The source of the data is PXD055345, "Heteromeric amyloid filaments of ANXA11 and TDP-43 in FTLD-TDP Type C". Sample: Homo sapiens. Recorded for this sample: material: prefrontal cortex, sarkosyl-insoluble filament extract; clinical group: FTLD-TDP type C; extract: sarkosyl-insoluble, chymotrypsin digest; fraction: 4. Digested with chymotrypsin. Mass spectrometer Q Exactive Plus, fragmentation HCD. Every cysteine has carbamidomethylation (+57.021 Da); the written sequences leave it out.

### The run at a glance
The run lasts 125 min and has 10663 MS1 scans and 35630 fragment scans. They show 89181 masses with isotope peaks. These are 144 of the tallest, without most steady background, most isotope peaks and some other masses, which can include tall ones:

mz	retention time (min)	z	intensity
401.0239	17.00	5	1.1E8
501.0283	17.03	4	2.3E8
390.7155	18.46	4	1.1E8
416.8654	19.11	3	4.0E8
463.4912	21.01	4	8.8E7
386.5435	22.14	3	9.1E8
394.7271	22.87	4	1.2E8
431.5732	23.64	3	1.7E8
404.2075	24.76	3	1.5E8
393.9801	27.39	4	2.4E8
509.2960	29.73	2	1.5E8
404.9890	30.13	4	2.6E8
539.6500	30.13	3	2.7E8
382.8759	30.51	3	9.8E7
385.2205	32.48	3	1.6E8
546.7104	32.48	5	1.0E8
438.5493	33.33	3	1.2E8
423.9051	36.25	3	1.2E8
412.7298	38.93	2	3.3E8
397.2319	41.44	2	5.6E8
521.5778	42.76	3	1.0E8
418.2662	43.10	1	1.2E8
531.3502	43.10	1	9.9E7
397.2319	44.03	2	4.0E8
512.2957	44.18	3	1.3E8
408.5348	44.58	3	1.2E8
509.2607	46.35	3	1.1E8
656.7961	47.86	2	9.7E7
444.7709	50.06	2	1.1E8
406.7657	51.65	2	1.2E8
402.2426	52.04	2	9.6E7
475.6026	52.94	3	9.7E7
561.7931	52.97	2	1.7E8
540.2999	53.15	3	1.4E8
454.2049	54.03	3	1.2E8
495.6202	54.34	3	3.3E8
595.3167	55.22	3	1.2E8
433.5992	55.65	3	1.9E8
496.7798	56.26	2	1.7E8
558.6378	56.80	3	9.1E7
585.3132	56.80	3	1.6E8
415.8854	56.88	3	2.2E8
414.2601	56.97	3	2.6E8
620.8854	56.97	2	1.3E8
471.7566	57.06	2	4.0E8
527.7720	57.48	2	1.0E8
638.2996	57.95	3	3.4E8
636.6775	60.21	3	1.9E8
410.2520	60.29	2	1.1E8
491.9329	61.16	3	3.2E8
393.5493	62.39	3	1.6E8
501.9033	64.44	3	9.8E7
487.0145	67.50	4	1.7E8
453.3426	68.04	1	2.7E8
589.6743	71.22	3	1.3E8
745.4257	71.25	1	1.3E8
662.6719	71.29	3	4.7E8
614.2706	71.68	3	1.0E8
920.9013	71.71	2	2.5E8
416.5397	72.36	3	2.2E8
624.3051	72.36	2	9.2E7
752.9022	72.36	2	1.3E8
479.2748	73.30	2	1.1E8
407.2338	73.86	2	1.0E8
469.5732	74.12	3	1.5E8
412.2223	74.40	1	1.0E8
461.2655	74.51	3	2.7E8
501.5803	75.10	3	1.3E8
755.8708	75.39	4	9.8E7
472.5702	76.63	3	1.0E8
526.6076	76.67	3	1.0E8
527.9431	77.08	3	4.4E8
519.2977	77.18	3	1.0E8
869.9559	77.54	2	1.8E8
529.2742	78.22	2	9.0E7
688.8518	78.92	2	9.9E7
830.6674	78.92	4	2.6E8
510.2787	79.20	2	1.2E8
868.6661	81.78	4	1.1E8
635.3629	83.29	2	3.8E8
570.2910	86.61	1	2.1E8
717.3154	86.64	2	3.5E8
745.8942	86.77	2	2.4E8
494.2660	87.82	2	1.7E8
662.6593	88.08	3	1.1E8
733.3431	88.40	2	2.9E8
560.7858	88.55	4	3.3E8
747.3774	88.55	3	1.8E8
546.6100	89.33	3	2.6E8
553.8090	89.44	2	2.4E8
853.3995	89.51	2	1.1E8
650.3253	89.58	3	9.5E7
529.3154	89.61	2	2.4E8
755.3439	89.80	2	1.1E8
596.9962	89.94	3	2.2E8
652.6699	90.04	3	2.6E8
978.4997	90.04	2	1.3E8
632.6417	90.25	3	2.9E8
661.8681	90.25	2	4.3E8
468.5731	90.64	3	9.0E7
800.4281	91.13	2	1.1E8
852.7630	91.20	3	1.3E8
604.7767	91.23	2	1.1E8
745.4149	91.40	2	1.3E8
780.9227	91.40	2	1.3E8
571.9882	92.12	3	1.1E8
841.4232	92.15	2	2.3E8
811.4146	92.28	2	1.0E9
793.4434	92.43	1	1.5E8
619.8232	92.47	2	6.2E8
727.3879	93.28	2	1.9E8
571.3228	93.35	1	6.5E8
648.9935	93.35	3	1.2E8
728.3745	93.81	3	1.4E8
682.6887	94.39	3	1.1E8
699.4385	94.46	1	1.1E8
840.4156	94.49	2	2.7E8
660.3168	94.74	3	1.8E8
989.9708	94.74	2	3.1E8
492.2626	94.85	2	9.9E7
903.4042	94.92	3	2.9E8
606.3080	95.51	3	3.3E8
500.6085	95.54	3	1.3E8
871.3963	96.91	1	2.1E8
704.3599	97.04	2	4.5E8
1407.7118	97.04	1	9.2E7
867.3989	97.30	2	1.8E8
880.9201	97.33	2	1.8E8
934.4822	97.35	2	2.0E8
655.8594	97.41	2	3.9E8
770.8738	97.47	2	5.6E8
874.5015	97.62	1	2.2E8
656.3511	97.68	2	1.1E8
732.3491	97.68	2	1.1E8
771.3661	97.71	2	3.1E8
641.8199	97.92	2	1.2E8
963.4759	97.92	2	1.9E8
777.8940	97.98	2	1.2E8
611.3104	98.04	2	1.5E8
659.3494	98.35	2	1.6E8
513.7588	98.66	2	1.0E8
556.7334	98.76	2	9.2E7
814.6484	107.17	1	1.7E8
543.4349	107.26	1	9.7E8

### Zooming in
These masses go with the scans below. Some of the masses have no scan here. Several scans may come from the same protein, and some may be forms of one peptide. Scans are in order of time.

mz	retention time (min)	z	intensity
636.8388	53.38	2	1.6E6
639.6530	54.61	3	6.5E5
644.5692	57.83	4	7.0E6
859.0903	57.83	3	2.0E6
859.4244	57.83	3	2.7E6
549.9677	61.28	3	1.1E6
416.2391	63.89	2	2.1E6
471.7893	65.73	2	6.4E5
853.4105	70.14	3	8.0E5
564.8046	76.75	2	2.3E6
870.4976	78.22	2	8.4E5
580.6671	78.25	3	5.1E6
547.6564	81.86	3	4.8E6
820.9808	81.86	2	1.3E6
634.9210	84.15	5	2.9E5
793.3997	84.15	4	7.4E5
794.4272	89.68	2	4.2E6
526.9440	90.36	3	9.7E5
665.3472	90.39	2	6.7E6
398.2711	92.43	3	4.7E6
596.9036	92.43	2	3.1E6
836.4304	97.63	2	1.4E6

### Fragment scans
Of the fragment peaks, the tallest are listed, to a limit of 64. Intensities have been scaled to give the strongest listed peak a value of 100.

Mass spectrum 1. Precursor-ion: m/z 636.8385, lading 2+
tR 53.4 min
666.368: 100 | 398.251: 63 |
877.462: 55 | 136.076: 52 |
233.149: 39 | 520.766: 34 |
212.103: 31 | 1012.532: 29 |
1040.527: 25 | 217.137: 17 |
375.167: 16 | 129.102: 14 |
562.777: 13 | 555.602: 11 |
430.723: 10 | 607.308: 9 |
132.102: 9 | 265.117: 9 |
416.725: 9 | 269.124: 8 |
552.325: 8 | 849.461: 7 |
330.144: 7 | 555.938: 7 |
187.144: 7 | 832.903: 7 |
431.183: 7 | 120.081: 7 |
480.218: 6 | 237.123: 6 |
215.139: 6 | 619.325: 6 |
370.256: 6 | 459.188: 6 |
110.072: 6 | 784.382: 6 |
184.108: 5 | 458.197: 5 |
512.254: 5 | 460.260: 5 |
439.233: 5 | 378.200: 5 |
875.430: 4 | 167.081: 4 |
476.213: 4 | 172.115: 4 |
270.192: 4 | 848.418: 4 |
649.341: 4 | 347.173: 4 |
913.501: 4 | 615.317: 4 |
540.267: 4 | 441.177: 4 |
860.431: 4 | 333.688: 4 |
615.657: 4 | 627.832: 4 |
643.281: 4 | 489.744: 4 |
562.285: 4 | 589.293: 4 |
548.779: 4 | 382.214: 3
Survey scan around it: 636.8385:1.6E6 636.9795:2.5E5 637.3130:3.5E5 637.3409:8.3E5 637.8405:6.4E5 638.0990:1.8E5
Match: RIQPGNPNYTL - 0.99
Source protein: AP-2 complex subunit beta (AP2B1, P63010)
Peak assignments: y1 = 132.102, imm. Y = 136.076, internal NP-28 = 184.108, internal NP = 212.103, y2-18 = 215.139, y2 = 233.149, internal YT-28 = 237.123, internal YT = 265.117, internal PGN = 269.124, b2 = 270.192, b6^2+ = 333.688, a3 = 370.256, internal PNY = 375.167, y3-18 = 378.200, b7^2+ = 382.214, b3 = 398.251, b8-17^2+ = 430.723, b8^2+ = 439.233, internal PNYT = 476.213, internal PGNPN = 480.218, b9-17^2+ = 512.254, b9^2+ = 520.766, b5 = 552.325, b10-18^2+ = 562.285, b10-17^2+ = 562.777, y5-18 = 589.293, y5 = 607.308, parent-18^2+ = 627.832, internal PGNPNY = 643.281, b6-17 = 649.341, b6 = 666.368, b8-17 = 860.431, y8 = 875.430, b8 = 877.462, a9 = 1012.532, b9 = 1040.527

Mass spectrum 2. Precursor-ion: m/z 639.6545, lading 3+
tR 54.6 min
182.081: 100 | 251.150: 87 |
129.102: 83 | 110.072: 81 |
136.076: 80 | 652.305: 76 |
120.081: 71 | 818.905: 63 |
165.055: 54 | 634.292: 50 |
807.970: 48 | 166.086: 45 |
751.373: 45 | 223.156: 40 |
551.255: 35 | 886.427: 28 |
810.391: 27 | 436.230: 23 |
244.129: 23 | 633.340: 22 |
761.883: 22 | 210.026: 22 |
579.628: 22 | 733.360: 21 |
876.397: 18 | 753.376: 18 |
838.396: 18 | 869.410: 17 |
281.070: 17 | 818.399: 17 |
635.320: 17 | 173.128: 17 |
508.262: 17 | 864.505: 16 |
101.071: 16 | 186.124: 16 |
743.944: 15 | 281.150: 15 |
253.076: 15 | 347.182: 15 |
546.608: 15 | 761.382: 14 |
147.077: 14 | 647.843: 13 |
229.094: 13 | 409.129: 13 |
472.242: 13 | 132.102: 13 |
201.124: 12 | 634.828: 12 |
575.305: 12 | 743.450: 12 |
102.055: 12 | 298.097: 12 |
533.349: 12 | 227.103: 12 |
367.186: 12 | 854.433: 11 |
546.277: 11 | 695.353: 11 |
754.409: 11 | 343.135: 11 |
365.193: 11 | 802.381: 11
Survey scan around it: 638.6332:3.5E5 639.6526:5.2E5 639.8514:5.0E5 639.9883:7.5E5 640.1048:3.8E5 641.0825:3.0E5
Match: HLNADTVSSKLQNNNVY - 0.99
Source protein: AP-2 complex subunit beta (AP2B1, P63010)
Peak assignments: imm. Q = 101.071, imm. H = 110.072, imm. Y = 136.076, internal TV-28 = 173.128, y1 = 182.081, internal TV = 201.124, a2 = 223.156, internal NN = 229.094, b2 = 251.150, y2 = 281.150, internal NNN = 343.135, b3-18 = 347.182, b3 = 365.193, b7-18^2+ = 367.186, b4 = 436.230, b5 = 551.255, b6-18 = 634.292, b12^2+ = 647.843, b6 = 652.305, b7-18 = 733.360, b7 = 751.373, b14-17^2+ = 753.376, b14^2+ = 761.883, b15-17^2+ = 810.391, b15^2+ = 818.905

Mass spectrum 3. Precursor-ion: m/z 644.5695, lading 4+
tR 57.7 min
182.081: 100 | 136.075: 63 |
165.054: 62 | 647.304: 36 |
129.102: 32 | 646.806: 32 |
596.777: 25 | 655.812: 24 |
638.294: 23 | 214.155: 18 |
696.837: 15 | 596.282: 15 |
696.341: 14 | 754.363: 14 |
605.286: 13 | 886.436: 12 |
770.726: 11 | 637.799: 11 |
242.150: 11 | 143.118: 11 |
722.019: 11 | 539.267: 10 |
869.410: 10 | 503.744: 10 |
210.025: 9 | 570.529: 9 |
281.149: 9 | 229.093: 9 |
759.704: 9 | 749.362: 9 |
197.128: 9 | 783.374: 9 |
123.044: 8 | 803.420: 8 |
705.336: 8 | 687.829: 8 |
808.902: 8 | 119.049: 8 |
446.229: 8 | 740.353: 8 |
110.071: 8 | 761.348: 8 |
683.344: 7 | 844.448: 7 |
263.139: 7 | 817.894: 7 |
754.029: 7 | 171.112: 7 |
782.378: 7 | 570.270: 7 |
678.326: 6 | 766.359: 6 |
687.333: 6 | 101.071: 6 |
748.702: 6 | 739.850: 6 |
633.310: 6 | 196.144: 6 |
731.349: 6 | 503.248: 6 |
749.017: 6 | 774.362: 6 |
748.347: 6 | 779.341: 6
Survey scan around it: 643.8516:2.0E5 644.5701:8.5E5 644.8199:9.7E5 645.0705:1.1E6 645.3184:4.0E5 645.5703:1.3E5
Match: QIKECHLNADTVSSKLQNNNVY - 0.90
Source protein: AP-2 complex subunit beta (AP2B1, P63010)
Peak assignments: a1 = 101.071, imm. H = 110.071, imm. Y = 136.075, y1 = 182.081, a2 = 214.155, internal NN = 229.093, b2 = 242.150, y2-18 = 263.139, y2 = 281.149, b7-18^2+ = 446.229, b8-18^2+ = 503.248, b8-17^2+ = 503.744, b10-18^2+ = 596.282, b10-17^2+ = 596.777, b10^2+ = 605.286, b11-18^2+ = 646.806, b11-17^2+ = 647.304, b11^2+ = 655.812, b12-18^2+ = 696.341, b12-17^2+ = 696.837, b13-18^2+ = 739.850, b13-17^2+ = 740.353, b14-18^2+ = 783.374

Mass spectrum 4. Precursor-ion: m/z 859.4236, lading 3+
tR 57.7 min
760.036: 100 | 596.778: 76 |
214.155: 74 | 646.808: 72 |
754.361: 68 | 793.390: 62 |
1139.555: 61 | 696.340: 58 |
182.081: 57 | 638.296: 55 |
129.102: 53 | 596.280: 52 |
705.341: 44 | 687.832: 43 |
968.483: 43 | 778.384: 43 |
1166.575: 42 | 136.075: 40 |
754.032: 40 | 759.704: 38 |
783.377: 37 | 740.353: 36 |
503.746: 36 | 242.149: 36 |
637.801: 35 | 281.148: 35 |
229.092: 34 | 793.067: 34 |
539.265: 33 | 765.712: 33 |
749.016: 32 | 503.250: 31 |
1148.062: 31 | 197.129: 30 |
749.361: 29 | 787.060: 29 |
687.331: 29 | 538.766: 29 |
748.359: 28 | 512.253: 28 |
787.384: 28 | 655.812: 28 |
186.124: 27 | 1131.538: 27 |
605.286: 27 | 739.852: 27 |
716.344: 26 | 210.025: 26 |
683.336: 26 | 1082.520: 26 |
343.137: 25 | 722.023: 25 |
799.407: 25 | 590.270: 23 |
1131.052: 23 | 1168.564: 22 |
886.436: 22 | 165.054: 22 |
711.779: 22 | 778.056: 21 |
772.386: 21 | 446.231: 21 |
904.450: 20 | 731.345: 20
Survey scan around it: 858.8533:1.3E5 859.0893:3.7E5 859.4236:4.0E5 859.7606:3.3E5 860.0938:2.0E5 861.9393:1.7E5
Match: QIKECHLNADTVSSKLQNNNVY with an M+1 precursor - 0.90
Source protein: AP-2 complex subunit beta (AP2B1, P63010)
Peak assignments: imm. Y = 136.075, y1 = 182.081, a2 = 214.155, internal NN = 229.092, b2 = 242.149, y2 = 281.148, internal NNN = 343.137, b7-18^2+ = 446.231, b8-18^2+ = 503.250, b8-17^2+ = 503.746, b8^2+ = 512.253, b9-18^2+ = 538.766, b9-18^2+ M+1 = 539.265, b10-18^2+ = 596.280, b10-17^2+ = 596.778, b10^2+ = 605.286, b11-18^2+ = 646.808, b11^2+ = 655.812, b12-18^2+ = 696.340, b12^2+ = 705.341, b13-18^2+ = 739.852, b13-17^2+ = 740.353, b14-18^2+ = 783.377, b16-17^2+ = 904.450, b17-17^2+ = 968.483, b19-17^2+ = 1082.520, b20^2+ = 1148.062, y10 = 1166.575

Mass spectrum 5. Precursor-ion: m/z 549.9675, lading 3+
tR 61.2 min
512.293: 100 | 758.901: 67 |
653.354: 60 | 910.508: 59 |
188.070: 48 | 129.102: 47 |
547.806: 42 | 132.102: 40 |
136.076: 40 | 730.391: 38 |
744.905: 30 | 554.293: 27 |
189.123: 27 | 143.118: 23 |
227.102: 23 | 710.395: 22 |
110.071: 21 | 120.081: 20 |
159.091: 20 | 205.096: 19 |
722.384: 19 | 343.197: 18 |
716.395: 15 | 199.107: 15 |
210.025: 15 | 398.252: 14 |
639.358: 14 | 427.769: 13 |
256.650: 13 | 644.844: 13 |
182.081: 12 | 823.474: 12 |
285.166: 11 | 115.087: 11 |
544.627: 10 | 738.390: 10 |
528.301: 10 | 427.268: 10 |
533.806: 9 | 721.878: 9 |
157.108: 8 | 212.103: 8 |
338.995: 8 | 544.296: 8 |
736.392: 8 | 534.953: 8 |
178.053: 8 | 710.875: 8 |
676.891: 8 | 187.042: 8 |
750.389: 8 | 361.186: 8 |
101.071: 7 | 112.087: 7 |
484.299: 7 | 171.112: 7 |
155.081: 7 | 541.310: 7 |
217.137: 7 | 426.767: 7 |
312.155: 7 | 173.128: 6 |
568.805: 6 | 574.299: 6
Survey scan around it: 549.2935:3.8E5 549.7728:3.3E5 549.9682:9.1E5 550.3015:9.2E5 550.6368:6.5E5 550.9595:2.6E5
Match: RQLNPESIRPGGPGGL - 0.99
Source protein: ATP-dependent RNA helicase DHX30 (DHX30, Q7L2E3)
Peak assignments: imm. Q = 101.071, imm. R-17 = 112.087, y1 = 132.102, internal PG = 155.081, y2-18 = 171.112, y2 = 189.123, internal PE-28 = 199.107, internal NP = 212.103, internal PE = 227.102, b4^2+ = 256.650, b2 = 285.166, y4 = 343.197, b6-17^2+ = 361.186, b3 = 398.252, a4 = 484.299, b4 = 512.293, parent-17^3+ = 544.296, parent-17^3+ M+1 = 544.627, b9^2+ = 547.806, y7 = 554.293, y12^2+ = 568.805, b12-17^2+ = 644.844, b12^2+ = 653.354, y8 = 710.395, b14-17^2+ = 721.878, b14^2+ = 730.391, b6 = 738.390, b15-17^2+ = 750.389, b15^2+ = 758.901, y9 = 823.474, y10 = 910.508

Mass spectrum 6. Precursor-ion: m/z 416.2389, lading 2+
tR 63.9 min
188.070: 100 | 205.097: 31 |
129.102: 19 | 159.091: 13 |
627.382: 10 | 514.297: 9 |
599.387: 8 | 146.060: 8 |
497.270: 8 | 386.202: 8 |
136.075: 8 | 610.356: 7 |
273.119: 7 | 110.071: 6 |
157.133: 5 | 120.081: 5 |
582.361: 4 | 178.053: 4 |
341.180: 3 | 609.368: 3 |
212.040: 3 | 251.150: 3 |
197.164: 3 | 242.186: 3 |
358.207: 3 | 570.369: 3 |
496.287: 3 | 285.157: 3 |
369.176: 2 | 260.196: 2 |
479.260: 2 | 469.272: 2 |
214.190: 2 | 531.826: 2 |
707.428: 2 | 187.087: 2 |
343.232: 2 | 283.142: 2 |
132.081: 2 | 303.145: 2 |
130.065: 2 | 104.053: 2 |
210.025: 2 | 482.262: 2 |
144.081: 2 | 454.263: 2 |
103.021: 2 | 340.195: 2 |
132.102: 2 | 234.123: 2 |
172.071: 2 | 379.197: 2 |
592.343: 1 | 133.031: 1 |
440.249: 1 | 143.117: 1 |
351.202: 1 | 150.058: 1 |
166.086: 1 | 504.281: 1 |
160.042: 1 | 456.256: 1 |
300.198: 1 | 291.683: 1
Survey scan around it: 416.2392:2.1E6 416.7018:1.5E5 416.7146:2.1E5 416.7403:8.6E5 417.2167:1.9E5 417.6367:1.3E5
Match: KLTNGIW - 0.98
Source protein: AP-2 complex subunit beta (AP2B1, P63010) (or a close relative)
Peak assignments: imm. W = 159.091, y1-18 = 187.087, y1 = 205.097, a2 = 214.190, b2 = 242.186, internal TNG = 273.119, internal NGI = 285.157, b3 = 343.232, internal LTNG = 386.202, b4-17 = 440.249, b5-18 = 496.287, b5-17 = 497.270, b5 = 514.297, a6 = 599.387, b6-18 = 609.368, b6-17 = 610.356, b6 = 627.382

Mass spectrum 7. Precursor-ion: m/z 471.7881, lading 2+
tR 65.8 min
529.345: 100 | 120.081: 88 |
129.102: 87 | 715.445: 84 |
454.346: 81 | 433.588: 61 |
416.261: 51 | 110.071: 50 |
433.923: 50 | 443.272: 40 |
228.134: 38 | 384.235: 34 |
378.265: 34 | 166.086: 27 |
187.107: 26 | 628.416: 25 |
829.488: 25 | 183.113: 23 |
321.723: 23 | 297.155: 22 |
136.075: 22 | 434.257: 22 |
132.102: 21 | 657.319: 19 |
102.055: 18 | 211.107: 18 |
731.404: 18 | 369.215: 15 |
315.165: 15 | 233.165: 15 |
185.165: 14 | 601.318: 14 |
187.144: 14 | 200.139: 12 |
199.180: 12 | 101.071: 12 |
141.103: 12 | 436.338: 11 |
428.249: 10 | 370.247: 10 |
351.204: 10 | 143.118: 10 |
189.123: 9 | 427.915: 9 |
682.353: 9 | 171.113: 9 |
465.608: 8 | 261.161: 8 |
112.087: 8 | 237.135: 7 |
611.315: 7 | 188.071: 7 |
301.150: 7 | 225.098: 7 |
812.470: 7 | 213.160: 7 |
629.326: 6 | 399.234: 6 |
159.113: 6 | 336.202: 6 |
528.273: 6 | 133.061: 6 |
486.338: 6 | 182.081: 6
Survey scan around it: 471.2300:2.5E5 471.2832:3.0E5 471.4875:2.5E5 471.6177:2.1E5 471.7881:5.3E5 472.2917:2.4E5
Match: LNSVIGRAL - 0.99
Source protein: ATP-dependent RNA helicase DHX30 (DHX30, Q7L2E3)
Peak assignments: imm. R-17 = 112.087, y1 = 132.102, a2 = 200.139, b2-17 = 211.107, b2 = 228.134, b3-18 = 297.155, internal NSV = 301.150, b3 = 315.165, y4-17 = 399.234, y4 = 416.261, y5 = 529.345, y6 = 628.416, y7 = 715.445, y8 = 829.488

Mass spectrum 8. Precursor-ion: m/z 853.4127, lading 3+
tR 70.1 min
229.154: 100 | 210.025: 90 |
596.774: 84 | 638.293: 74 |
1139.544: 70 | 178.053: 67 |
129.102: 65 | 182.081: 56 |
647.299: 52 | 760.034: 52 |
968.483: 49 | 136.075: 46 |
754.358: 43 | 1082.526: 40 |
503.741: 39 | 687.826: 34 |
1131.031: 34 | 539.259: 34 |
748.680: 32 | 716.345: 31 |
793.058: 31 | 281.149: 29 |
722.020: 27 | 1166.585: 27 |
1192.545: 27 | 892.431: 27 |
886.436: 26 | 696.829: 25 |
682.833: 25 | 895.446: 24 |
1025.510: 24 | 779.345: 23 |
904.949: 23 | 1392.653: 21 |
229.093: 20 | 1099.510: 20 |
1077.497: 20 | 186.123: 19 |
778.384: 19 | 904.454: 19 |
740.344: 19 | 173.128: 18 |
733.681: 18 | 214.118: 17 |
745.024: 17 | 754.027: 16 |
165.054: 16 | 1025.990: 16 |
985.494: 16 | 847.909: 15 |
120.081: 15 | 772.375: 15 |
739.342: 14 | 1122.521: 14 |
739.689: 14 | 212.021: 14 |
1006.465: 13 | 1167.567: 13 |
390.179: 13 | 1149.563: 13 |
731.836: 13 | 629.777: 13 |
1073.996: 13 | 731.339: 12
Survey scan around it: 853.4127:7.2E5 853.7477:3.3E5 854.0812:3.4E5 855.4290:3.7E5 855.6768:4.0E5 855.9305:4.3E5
Compared with scan 3, the neutral mass is about 17.03 Da lighter. Shared peaks include that scan's y1 and y2. Shifted by that mass, divided by the ion's charge: scan 3's b10^2+ to 596.774, b11^2+ to 647.299.
Match: [Gln->pyro-Glu]-QIKECHLNADTVSSKLQNNNVY - 0.99
Source protein: AP-2 complex subunit beta (AP2B1, P63010)
Peak assignments: imm. Y = 136.075, y1 = 182.081, internal NV-28 = 186.123, internal NV = 214.118, internal NN = 229.093, y2 = 281.149, b6^2+ = 390.179, b8^2+ = 503.741, b9^2+ = 539.259, b10^2+ = 596.774, b11-18^2+ = 638.293, b11^2+ = 647.299, b12-18^2+ = 687.826, b12^2+ = 696.829, b13-18^2+ = 731.339, b13-17^2+ = 731.836, b13^2+ = 740.344, b6 = 779.345, b15^2+ = 847.909, b7 = 892.431, b16-18^2+ = 895.446, b16^2+ = 904.454, b16^2+ M+1 = 904.949, b17^2+ = 968.483, b8 = 1006.465, b18^2+ = 1025.510, b19^2+ = 1082.526, b20-17^2+ = 1131.031, b20^2+ = 1139.544, y10-17 = 1149.563, y10 = 1166.585, y20^2+ = 1167.567, b10 = 1192.545, b12 = 1392.653

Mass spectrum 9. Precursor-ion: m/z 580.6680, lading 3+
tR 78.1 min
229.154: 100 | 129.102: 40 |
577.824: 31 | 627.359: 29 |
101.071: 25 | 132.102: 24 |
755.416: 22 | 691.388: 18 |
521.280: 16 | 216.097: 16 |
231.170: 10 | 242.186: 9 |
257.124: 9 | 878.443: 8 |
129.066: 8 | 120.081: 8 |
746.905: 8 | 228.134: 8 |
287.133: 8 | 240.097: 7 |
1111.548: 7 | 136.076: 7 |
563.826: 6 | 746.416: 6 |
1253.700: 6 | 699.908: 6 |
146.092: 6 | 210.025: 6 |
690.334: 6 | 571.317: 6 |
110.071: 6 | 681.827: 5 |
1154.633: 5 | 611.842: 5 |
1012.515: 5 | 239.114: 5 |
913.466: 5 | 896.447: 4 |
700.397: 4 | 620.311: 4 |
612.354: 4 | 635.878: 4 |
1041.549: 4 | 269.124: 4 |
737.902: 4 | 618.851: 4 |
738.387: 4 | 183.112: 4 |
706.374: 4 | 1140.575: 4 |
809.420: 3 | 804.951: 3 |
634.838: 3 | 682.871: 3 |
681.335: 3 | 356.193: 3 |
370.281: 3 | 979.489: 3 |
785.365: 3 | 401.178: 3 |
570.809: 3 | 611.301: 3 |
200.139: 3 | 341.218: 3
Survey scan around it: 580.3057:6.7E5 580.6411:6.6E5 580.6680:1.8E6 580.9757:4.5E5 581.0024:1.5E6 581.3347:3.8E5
Match: LKKPSETQELVQQVL - 0.99
Source protein: AP-2 complex subunit beta (AP2B1, P63010)
Peak assignments: imm. Q = 101.071, y1 = 132.102, y2 = 231.170, b2 = 242.186, y3-18 = 341.218, internal VQQ = 356.193, b3 = 370.281, b9^2+ = 521.280, b10^2+ = 577.824, b11^2+ = 627.359, b12-17^2+ = 682.871, b12^2+ = 691.388, b13-18^2+ = 746.416, b13-17^2+ = 746.905, b13^2+ = 755.416, b14^2+ = 804.951, b9 = 1041.549, b10 = 1154.633, b11 = 1253.700

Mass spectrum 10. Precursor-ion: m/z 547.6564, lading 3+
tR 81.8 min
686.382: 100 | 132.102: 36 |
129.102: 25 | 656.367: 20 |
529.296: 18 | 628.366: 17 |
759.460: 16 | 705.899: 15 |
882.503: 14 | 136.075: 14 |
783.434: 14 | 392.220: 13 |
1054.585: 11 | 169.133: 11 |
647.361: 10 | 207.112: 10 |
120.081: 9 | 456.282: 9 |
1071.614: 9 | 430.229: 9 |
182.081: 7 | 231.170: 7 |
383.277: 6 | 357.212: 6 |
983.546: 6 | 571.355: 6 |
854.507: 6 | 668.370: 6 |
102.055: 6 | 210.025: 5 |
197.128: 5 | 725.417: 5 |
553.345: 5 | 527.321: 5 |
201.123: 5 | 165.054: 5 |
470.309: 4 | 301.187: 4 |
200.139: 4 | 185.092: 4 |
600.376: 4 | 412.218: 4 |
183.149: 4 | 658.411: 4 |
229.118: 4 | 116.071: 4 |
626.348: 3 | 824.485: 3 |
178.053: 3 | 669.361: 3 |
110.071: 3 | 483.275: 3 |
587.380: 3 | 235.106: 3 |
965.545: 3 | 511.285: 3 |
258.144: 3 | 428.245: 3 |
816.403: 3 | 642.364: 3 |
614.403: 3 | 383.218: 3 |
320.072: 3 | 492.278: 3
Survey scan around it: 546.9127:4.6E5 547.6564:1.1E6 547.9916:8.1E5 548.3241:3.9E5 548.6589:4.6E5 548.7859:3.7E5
Match: RLLSTDPVTAKEVVL - 0.99
Source protein: AP-2 complex subunit beta (AP2B1, P63010)
Peak assignments: imm. E = 102.055, y1 = 132.102, internal PV-28 = 169.133, internal PV = 197.128, internal AK = 200.139, internal LS = 201.123, internal EV = 229.118, y2 = 231.170, internal KE = 258.144, internal TAK = 301.187, internal KEV = 357.212, b7-18^2+ = 383.218, b3 = 383.277, b7^2+ = 392.220, internal TAKE = 430.229, internal KEVV = 456.282, b4 = 470.309, b9-18^2+ = 483.275, b9^2+ = 492.278, b5-18 = 553.345, b5 = 571.355, y5 = 587.380, internal PVTAKE = 626.348, b12-18^2+ = 647.361, b12^2+ = 656.367, y6 = 658.411, b6-18 = 668.370, b6-17 = 669.361, b6 = 686.382, b13^2+ = 705.899, y7 = 759.460, b7 = 783.434, a8 = 854.507, b8 = 882.503, b9-18 = 965.545, b9 = 983.546, b10 = 1054.585

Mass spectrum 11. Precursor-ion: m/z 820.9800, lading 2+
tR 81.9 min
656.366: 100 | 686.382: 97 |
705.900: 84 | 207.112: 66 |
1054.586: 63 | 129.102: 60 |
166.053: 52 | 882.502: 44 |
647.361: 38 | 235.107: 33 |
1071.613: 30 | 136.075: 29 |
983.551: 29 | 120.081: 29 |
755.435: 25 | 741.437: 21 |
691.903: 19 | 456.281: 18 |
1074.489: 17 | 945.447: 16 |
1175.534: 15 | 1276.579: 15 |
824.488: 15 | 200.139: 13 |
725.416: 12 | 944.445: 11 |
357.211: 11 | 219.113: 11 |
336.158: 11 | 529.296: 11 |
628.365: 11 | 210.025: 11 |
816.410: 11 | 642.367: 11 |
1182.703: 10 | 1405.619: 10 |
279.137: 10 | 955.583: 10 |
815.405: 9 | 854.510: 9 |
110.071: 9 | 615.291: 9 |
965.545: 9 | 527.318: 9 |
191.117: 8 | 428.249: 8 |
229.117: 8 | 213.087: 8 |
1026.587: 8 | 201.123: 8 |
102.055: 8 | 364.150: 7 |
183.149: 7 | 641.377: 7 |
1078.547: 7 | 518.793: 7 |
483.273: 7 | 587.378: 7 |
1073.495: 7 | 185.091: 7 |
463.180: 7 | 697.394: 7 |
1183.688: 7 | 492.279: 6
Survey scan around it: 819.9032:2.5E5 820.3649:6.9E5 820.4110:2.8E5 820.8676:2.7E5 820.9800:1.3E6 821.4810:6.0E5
The same neutral mass as scan 10, in a different charge state and at about the same time. The peaks in common include scan 10's b6, b8, b9, b9^2+, b10, b12^2+, b13^2+ and y5.
Match: RLLSTDPVTAKEVVL - 0.99
Source protein: AP-2 complex subunit beta (AP2B1, P63010)
Peak assignments: imm. E = 102.055, internal DP-28 = 185.091, internal AK = 200.139, internal LS = 201.123, internal DP = 213.087, internal EV = 229.117, internal KEV = 357.211, internal AKEV = 428.249, internal KEVV = 456.281, b9-18^2+ = 483.273, b9^2+ = 492.279, b10-18^2+ = 518.793, y5 = 587.378, b12-18^2+ = 647.361, b12^2+ = 656.366, b6 = 686.382, b13^2+ = 705.900, b14^2+ = 755.435, a8 = 854.510, b8 = 882.502, y9 = 955.583, b9-18 = 965.545, b9 = 983.551, a10 = 1026.587, b10 = 1054.586

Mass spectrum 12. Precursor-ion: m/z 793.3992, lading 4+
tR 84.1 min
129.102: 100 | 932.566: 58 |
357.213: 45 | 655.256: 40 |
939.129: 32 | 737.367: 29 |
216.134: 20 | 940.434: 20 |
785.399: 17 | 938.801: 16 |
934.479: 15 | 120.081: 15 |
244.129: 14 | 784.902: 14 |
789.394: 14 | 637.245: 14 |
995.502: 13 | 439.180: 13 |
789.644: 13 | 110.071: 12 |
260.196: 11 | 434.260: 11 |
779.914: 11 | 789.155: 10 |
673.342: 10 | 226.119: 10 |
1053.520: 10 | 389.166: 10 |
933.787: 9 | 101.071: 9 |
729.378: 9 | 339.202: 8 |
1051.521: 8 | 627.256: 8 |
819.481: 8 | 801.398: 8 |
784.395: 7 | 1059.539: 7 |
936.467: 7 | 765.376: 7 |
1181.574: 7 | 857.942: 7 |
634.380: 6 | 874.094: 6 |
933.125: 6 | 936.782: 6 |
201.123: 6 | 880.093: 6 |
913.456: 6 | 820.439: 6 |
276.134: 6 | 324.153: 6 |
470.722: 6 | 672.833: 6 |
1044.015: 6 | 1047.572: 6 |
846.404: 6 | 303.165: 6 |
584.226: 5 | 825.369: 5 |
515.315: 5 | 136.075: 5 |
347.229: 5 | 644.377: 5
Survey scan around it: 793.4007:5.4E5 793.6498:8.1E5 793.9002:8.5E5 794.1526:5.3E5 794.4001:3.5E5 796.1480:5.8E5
Match: KDIPNENELQFQIKECHLNADTVSSKL - 0.99
Source protein: AP-2 complex subunit beta (AP2B1, P63010)
Peak assignments: imm. Q = 101.071, imm. H = 110.071, imm. F = 120.081, internal TV = 201.123, a2 = 216.134, b2-18 = 226.119, b2 = 244.129, y2 = 260.196, internal QF = 276.134, internal SSK = 303.165, b3-18 = 339.202, y3 = 347.229, b3 = 357.213, y4 = 434.260, b8^2+ = 470.722, y5-18 = 515.315, y6 = 634.380, y12^2+ = 672.833, b19^3+ = 784.395, b13^2+ = 785.399, parent-17^4+ = 789.155, y14^2+ = 801.398, y8 = 820.439, b21^3+ = 846.404, y15^2+ = 857.942, b22^3+ = 880.093, y16-17^2+ = 913.456, y9 = 934.479, y24^3+ = 938.801, y24^3+ M+1 = 939.129, b8 = 940.434, y17^2+ = 995.502, y10 = 1047.572, b9 = 1053.520, y18^2+ = 1059.539, b10 = 1181.574

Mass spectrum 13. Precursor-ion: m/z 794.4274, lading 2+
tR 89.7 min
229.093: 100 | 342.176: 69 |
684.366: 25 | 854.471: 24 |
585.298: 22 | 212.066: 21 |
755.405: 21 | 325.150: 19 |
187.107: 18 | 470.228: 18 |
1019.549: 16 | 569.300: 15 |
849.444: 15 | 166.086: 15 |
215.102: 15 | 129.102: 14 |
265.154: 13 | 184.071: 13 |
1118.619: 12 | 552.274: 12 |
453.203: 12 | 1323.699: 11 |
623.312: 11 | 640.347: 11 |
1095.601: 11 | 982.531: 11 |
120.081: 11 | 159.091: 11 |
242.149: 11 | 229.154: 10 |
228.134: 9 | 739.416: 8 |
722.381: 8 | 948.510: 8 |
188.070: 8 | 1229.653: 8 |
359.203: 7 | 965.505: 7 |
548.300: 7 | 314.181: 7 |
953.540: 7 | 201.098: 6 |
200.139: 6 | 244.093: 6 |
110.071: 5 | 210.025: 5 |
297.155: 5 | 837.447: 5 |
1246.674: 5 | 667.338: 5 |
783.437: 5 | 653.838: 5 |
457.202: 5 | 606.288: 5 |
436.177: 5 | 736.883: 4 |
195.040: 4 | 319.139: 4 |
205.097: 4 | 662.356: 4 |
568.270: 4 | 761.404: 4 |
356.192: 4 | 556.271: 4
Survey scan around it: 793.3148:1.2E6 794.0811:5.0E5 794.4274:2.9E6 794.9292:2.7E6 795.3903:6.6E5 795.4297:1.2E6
Match: NNLQVAVKNNIDVF - 0.99
Source protein: AP-2 complex subunit beta (AP2B1, P63010) (or a close relative)
Peak assignments: imm. F = 120.081, y1 = 166.086, internal DV-28 = 187.107, internal NL-28 = 200.139, a2 = 201.098, b2-17 = 212.066, internal DV = 215.102, internal NL = 228.134, b2 = 229.093, internal LQ = 242.149, y2 = 265.154, a3 = 314.181, b3-17 = 325.150, b3 = 342.176, internal NLQ = 356.192, b4-17 = 453.203, internal NNID = 457.202, b10^2+ = 548.300, b5-17 = 552.274, b5 = 569.300, b6-17 = 623.312, b6 = 640.347, b12-17^2+ = 653.838, b12^2+ = 662.356, b7-17 = 722.381, b7 = 739.416, y7 = 849.444, y8 = 948.510, y9 = 1019.549, y10 = 1118.619, y11-17 = 1229.653, y11 = 1246.674, b12 = 1323.699

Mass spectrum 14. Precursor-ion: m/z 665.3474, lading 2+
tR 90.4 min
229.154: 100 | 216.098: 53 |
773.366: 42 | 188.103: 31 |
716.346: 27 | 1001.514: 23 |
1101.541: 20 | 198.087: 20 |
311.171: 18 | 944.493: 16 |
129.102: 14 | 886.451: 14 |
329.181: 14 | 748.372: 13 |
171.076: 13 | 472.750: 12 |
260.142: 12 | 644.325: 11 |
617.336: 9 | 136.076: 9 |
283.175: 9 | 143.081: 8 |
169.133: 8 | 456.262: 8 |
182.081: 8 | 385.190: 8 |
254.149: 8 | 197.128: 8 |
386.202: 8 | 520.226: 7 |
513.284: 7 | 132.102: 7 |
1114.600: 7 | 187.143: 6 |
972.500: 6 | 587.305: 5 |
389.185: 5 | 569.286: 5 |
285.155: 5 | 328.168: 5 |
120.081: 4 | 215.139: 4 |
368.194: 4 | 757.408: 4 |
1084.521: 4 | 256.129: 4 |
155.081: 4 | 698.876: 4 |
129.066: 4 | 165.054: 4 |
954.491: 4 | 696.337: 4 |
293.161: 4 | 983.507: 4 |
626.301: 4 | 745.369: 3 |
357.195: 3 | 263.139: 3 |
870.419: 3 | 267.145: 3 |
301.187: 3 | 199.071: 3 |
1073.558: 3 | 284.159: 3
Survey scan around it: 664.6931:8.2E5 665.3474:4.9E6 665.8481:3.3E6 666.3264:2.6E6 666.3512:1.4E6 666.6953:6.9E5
Match: NTLGPVMKMEPL - 0.99
Source protein: AP-2 complex subunit beta (AP2B1, P63010)
Peak assignments: y1 = 132.102, internal GP = 155.081, internal PV-28 = 169.133, internal TL-28 = 187.143, a2 = 188.103, internal PV = 197.128, b2-18 = 198.087, b2-17 = 199.071, internal TL = 215.139, b2 = 216.098, y2 = 229.154, internal GPV = 254.149, internal MK = 260.142, a3 = 301.187, b3-18 = 311.171, internal PVM = 328.168, b3 = 329.181, b4-18 = 368.194, internal GPVM = 385.190, b4 = 386.202, internal KME = 389.185, internal PVMK = 456.262, y8^2+ = 472.750, internal MKME = 520.226, internal PVMKM = 587.305, y5 = 617.336, b7-17 = 696.337, internal PVMKME = 716.346, y6 = 748.372, y8 = 944.493, b9-18 = 954.491, b9 = 972.500, y9-18 = 983.507, y9 = 1001.514, b10-17 = 1084.521, b10 = 1101.541, y10 = 1114.600

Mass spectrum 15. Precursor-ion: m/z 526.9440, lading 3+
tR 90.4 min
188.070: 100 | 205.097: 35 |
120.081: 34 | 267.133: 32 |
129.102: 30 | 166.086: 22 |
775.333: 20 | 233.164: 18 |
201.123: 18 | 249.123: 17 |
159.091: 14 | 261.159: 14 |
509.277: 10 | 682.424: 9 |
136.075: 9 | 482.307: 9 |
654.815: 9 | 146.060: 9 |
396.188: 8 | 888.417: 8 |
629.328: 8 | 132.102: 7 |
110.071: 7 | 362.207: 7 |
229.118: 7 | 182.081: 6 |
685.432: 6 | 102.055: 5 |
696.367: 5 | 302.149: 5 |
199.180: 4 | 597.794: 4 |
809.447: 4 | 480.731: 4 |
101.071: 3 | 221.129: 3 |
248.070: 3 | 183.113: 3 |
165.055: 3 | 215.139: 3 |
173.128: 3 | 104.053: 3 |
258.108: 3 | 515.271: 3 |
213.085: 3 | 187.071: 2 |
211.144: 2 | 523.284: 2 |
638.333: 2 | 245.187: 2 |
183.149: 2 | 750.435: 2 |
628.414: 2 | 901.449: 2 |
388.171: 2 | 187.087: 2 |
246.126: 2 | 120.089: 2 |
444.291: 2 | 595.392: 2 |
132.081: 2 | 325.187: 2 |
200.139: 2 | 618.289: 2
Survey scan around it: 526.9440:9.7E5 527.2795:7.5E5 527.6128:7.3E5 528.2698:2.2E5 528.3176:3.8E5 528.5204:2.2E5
Match: DLKTKVSCLETVW - 0.90
Source protein: ATP-dependent RNA helicase DHX30 (DHX30, Q7L2E3)
Peak assignments: imm. E = 102.055, imm. W = 159.091, y1-18 = 187.087, a2 = 201.123, y1 = 205.097, b2 = 229.118, b9^2+ = 523.284, y5-18 = 629.328, b11^2+ = 638.333
Likely also present: EGAISIPRLP [z=2] - b2 = 187.071, b3 = 258.108, y4 = 482.307, y5 = 595.392, y6 = 682.424

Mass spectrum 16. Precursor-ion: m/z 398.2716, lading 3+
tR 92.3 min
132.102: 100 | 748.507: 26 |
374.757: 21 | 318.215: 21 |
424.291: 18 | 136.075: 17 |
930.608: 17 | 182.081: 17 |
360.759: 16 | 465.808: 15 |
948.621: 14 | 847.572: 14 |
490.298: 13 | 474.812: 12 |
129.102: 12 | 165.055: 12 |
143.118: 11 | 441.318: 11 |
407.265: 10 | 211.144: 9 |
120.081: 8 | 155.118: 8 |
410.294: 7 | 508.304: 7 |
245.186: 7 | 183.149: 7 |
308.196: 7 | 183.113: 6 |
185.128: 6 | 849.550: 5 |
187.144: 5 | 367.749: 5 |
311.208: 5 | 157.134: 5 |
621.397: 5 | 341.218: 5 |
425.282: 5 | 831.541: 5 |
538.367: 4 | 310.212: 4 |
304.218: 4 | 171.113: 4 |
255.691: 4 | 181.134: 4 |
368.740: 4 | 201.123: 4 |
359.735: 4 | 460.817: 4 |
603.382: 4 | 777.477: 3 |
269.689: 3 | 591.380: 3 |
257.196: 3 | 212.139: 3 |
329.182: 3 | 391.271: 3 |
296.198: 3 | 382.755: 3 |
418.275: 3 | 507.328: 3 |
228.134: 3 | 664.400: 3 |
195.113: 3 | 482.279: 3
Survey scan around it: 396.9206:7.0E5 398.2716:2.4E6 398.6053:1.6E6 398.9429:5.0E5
Match: KKLAPPLVTLL - 0.99
Source protein: AP-2 complex subunit beta (AP2B1, P63010) (or a close relative)
Peak assignments: b2^2+ = 129.102, y1 = 132.102, internal LA-28 = 157.134, internal VT-18 = 183.113, internal PL-28 = 183.149, internal LA = 185.128, internal PP = 195.113, internal VT = 201.123, internal PL = 211.144, y2 = 245.186, b2 = 257.196, b5^2+ = 269.689, internal PPL = 308.196, internal PLV = 310.212, b6^2+ = 318.215, b7^2+ = 374.757, internal PPLV = 407.265, b8^2+ = 424.291, b4 = 441.318, b9-18^2+ = 465.808, b9^2+ = 474.812, b5 = 538.367, internal PPLVTL = 621.397, b7 = 748.507, b8 = 847.572, b9-18 = 930.608, b9 = 948.621

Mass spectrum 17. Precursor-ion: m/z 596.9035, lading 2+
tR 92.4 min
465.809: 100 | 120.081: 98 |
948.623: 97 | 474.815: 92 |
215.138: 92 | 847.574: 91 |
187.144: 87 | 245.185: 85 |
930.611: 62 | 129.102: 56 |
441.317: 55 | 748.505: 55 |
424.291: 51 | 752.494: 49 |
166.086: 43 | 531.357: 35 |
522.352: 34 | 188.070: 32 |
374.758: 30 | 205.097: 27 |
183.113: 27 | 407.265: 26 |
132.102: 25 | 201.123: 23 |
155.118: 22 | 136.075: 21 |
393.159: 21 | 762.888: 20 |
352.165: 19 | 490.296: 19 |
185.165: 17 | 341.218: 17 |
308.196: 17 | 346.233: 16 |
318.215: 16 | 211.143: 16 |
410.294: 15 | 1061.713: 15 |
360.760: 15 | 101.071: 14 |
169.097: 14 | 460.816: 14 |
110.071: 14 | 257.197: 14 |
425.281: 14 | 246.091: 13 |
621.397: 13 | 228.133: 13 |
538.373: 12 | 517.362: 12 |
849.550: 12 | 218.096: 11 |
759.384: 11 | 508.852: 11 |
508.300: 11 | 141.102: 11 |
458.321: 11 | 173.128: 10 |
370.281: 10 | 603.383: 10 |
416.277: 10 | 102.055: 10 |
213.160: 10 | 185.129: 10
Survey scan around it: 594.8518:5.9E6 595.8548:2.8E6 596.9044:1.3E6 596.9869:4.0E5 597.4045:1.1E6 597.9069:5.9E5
Same neutral mass as scan 16, in a different charge state and at about the same time. Shared peaks include scan 16's b7, b7^2+, b8, b8^2+, b9, b9^2+, y1 and y2.
Match: KKLAPPLVTLL - 0.99
Source protein: AP-2 complex subunit beta (AP2B1, P63010) (or a close relative)
Peak assignments: y1 = 132.102, internal AP-28 = 141.102, internal AP = 169.097, internal VT-28 = 173.128, internal VT-18 = 183.113, internal LA = 185.129, internal LV-28 = 185.165, internal TL-28 = 187.144, internal VT = 201.123, internal PL = 211.143, internal LV = 213.160, internal TL = 215.138, y2 = 245.185, b2 = 257.197, internal PPL = 308.196, b6^2+ = 318.215, y3 = 346.233, b3 = 370.281, b7^2+ = 374.758, internal PPLV = 407.265, b8^2+ = 424.291, b4 = 441.317, b9-18^2+ = 465.809, b9^2+ = 474.815, b10-18^2+ = 522.352, b10^2+ = 531.357, b5 = 538.373, internal PPLVTL = 621.397, b7 = 748.505, y7 = 752.494, b8 = 847.574, b9-18 = 930.611, b9 = 948.623, b10 = 1061.713

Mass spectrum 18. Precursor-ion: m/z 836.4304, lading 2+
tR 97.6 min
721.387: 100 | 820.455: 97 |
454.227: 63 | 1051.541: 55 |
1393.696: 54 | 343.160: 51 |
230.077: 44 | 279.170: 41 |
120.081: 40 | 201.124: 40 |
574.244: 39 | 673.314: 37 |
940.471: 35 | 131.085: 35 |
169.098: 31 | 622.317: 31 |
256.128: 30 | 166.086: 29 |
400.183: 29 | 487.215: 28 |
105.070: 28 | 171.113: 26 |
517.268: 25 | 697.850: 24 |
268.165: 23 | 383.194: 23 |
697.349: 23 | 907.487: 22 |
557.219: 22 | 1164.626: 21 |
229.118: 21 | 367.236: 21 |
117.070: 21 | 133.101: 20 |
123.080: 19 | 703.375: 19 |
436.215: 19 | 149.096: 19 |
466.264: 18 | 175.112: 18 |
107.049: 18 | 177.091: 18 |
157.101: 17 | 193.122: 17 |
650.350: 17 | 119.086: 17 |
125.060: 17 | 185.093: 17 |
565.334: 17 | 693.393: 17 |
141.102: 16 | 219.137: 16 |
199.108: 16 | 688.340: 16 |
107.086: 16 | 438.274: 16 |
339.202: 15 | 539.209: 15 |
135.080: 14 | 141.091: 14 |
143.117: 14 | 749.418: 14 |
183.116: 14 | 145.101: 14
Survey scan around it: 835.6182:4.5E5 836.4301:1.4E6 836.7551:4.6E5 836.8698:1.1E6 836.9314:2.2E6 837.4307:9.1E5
Match: APSPTPAVVSSGLNDLF - 0.99
Source protein: AP-2 complex subunit beta (AP2B1, P63010)
Peak assignments: imm. F = 120.081, a2 = 141.102, y1 = 166.086, b2 = 169.098, b3 = 256.128, internal PAV = 268.165, y2 = 279.170, internal LND = 343.160, internal PAVV = 367.236, internal PSPT = 383.194, internal GLND = 400.183, b5-18 = 436.215, b5 = 454.227, internal PTPAV = 466.264, internal PTPAVV = 565.334, b7 = 622.317, a8 = 693.393, b8-18 = 703.375, b8 = 721.387, b9 = 820.455, b10 = 907.487, b12 = 1051.541, b13 = 1164.626, b15 = 1393.696

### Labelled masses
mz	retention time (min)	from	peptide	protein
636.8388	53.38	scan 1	RIQPGNPNYTL	AP2B1
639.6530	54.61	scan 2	HLNADTVSSKLQNNNVY	AP2B1
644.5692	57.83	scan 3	QIKECHLNADTVSSKLQNNNVY	AP2B1
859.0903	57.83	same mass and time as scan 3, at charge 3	QIKECHLNADTVSSKLQNNNVY	AP2B1
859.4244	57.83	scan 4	QIKECHLNADTVSSKLQNNNVY with an M+1 precursor	AP2B1
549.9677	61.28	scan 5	RQLNPESIRPGGPGGL	DHX30
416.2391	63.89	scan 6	KLTNGIW	AP2B1 (or a close relative)
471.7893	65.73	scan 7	LNSVIGRAL	DHX30
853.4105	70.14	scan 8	[Gln->pyro-Glu]-QIKECHLNADTVSSKLQNNNVY	AP2B1
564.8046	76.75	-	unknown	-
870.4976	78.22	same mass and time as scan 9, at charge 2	LKKPSETQELVQQVL	AP2B1
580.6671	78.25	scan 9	LKKPSETQELVQQVL	AP2B1
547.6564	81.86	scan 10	RLLSTDPVTAKEVVL	AP2B1
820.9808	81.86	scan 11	RLLSTDPVTAKEVVL	AP2B1
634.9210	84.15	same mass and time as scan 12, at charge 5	KDIPNENELQFQIKECHLNADTVSSKL	AP2B1
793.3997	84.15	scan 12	KDIPNENELQFQIKECHLNADTVSSKL	AP2B1
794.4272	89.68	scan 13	NNLQVAVKNNIDVF	AP2B1 (or a close relative)
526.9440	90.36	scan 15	DLKTKVSCLETVW	DHX30
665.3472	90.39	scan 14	NTLGPVMKMEPL	AP2B1
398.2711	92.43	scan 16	KKLAPPLVTLL	AP2B1 (or a close relative)
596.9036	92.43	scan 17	KKLAPPLVTLL	AP2B1 (or a close relative)
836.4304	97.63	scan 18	APSPTPAVVSSGLNDLF	AP2B1

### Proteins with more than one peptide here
- Scans 1, 2, 3, 4, 6, 8, 9, 10, 11, 12, 13, 14, 16, 17 and 18: 11 peptides of AP-2 complex subunit beta (AP2B1, P63010). These scans cover residues 282-292, 493-507, 528-542, 678-694, 789-814, 842-874, 892-898 and 904-914 of its 937 residues. 3 of the peptides could also come from a close relative.
- Scans 5, 7 and 15: 3 peptides of ATP-dependent RNA helicase DHX30 (DHX30, Q7L2E3). These scans cover residues 57-65, 166-181 and 758-770 of its 1194 residues.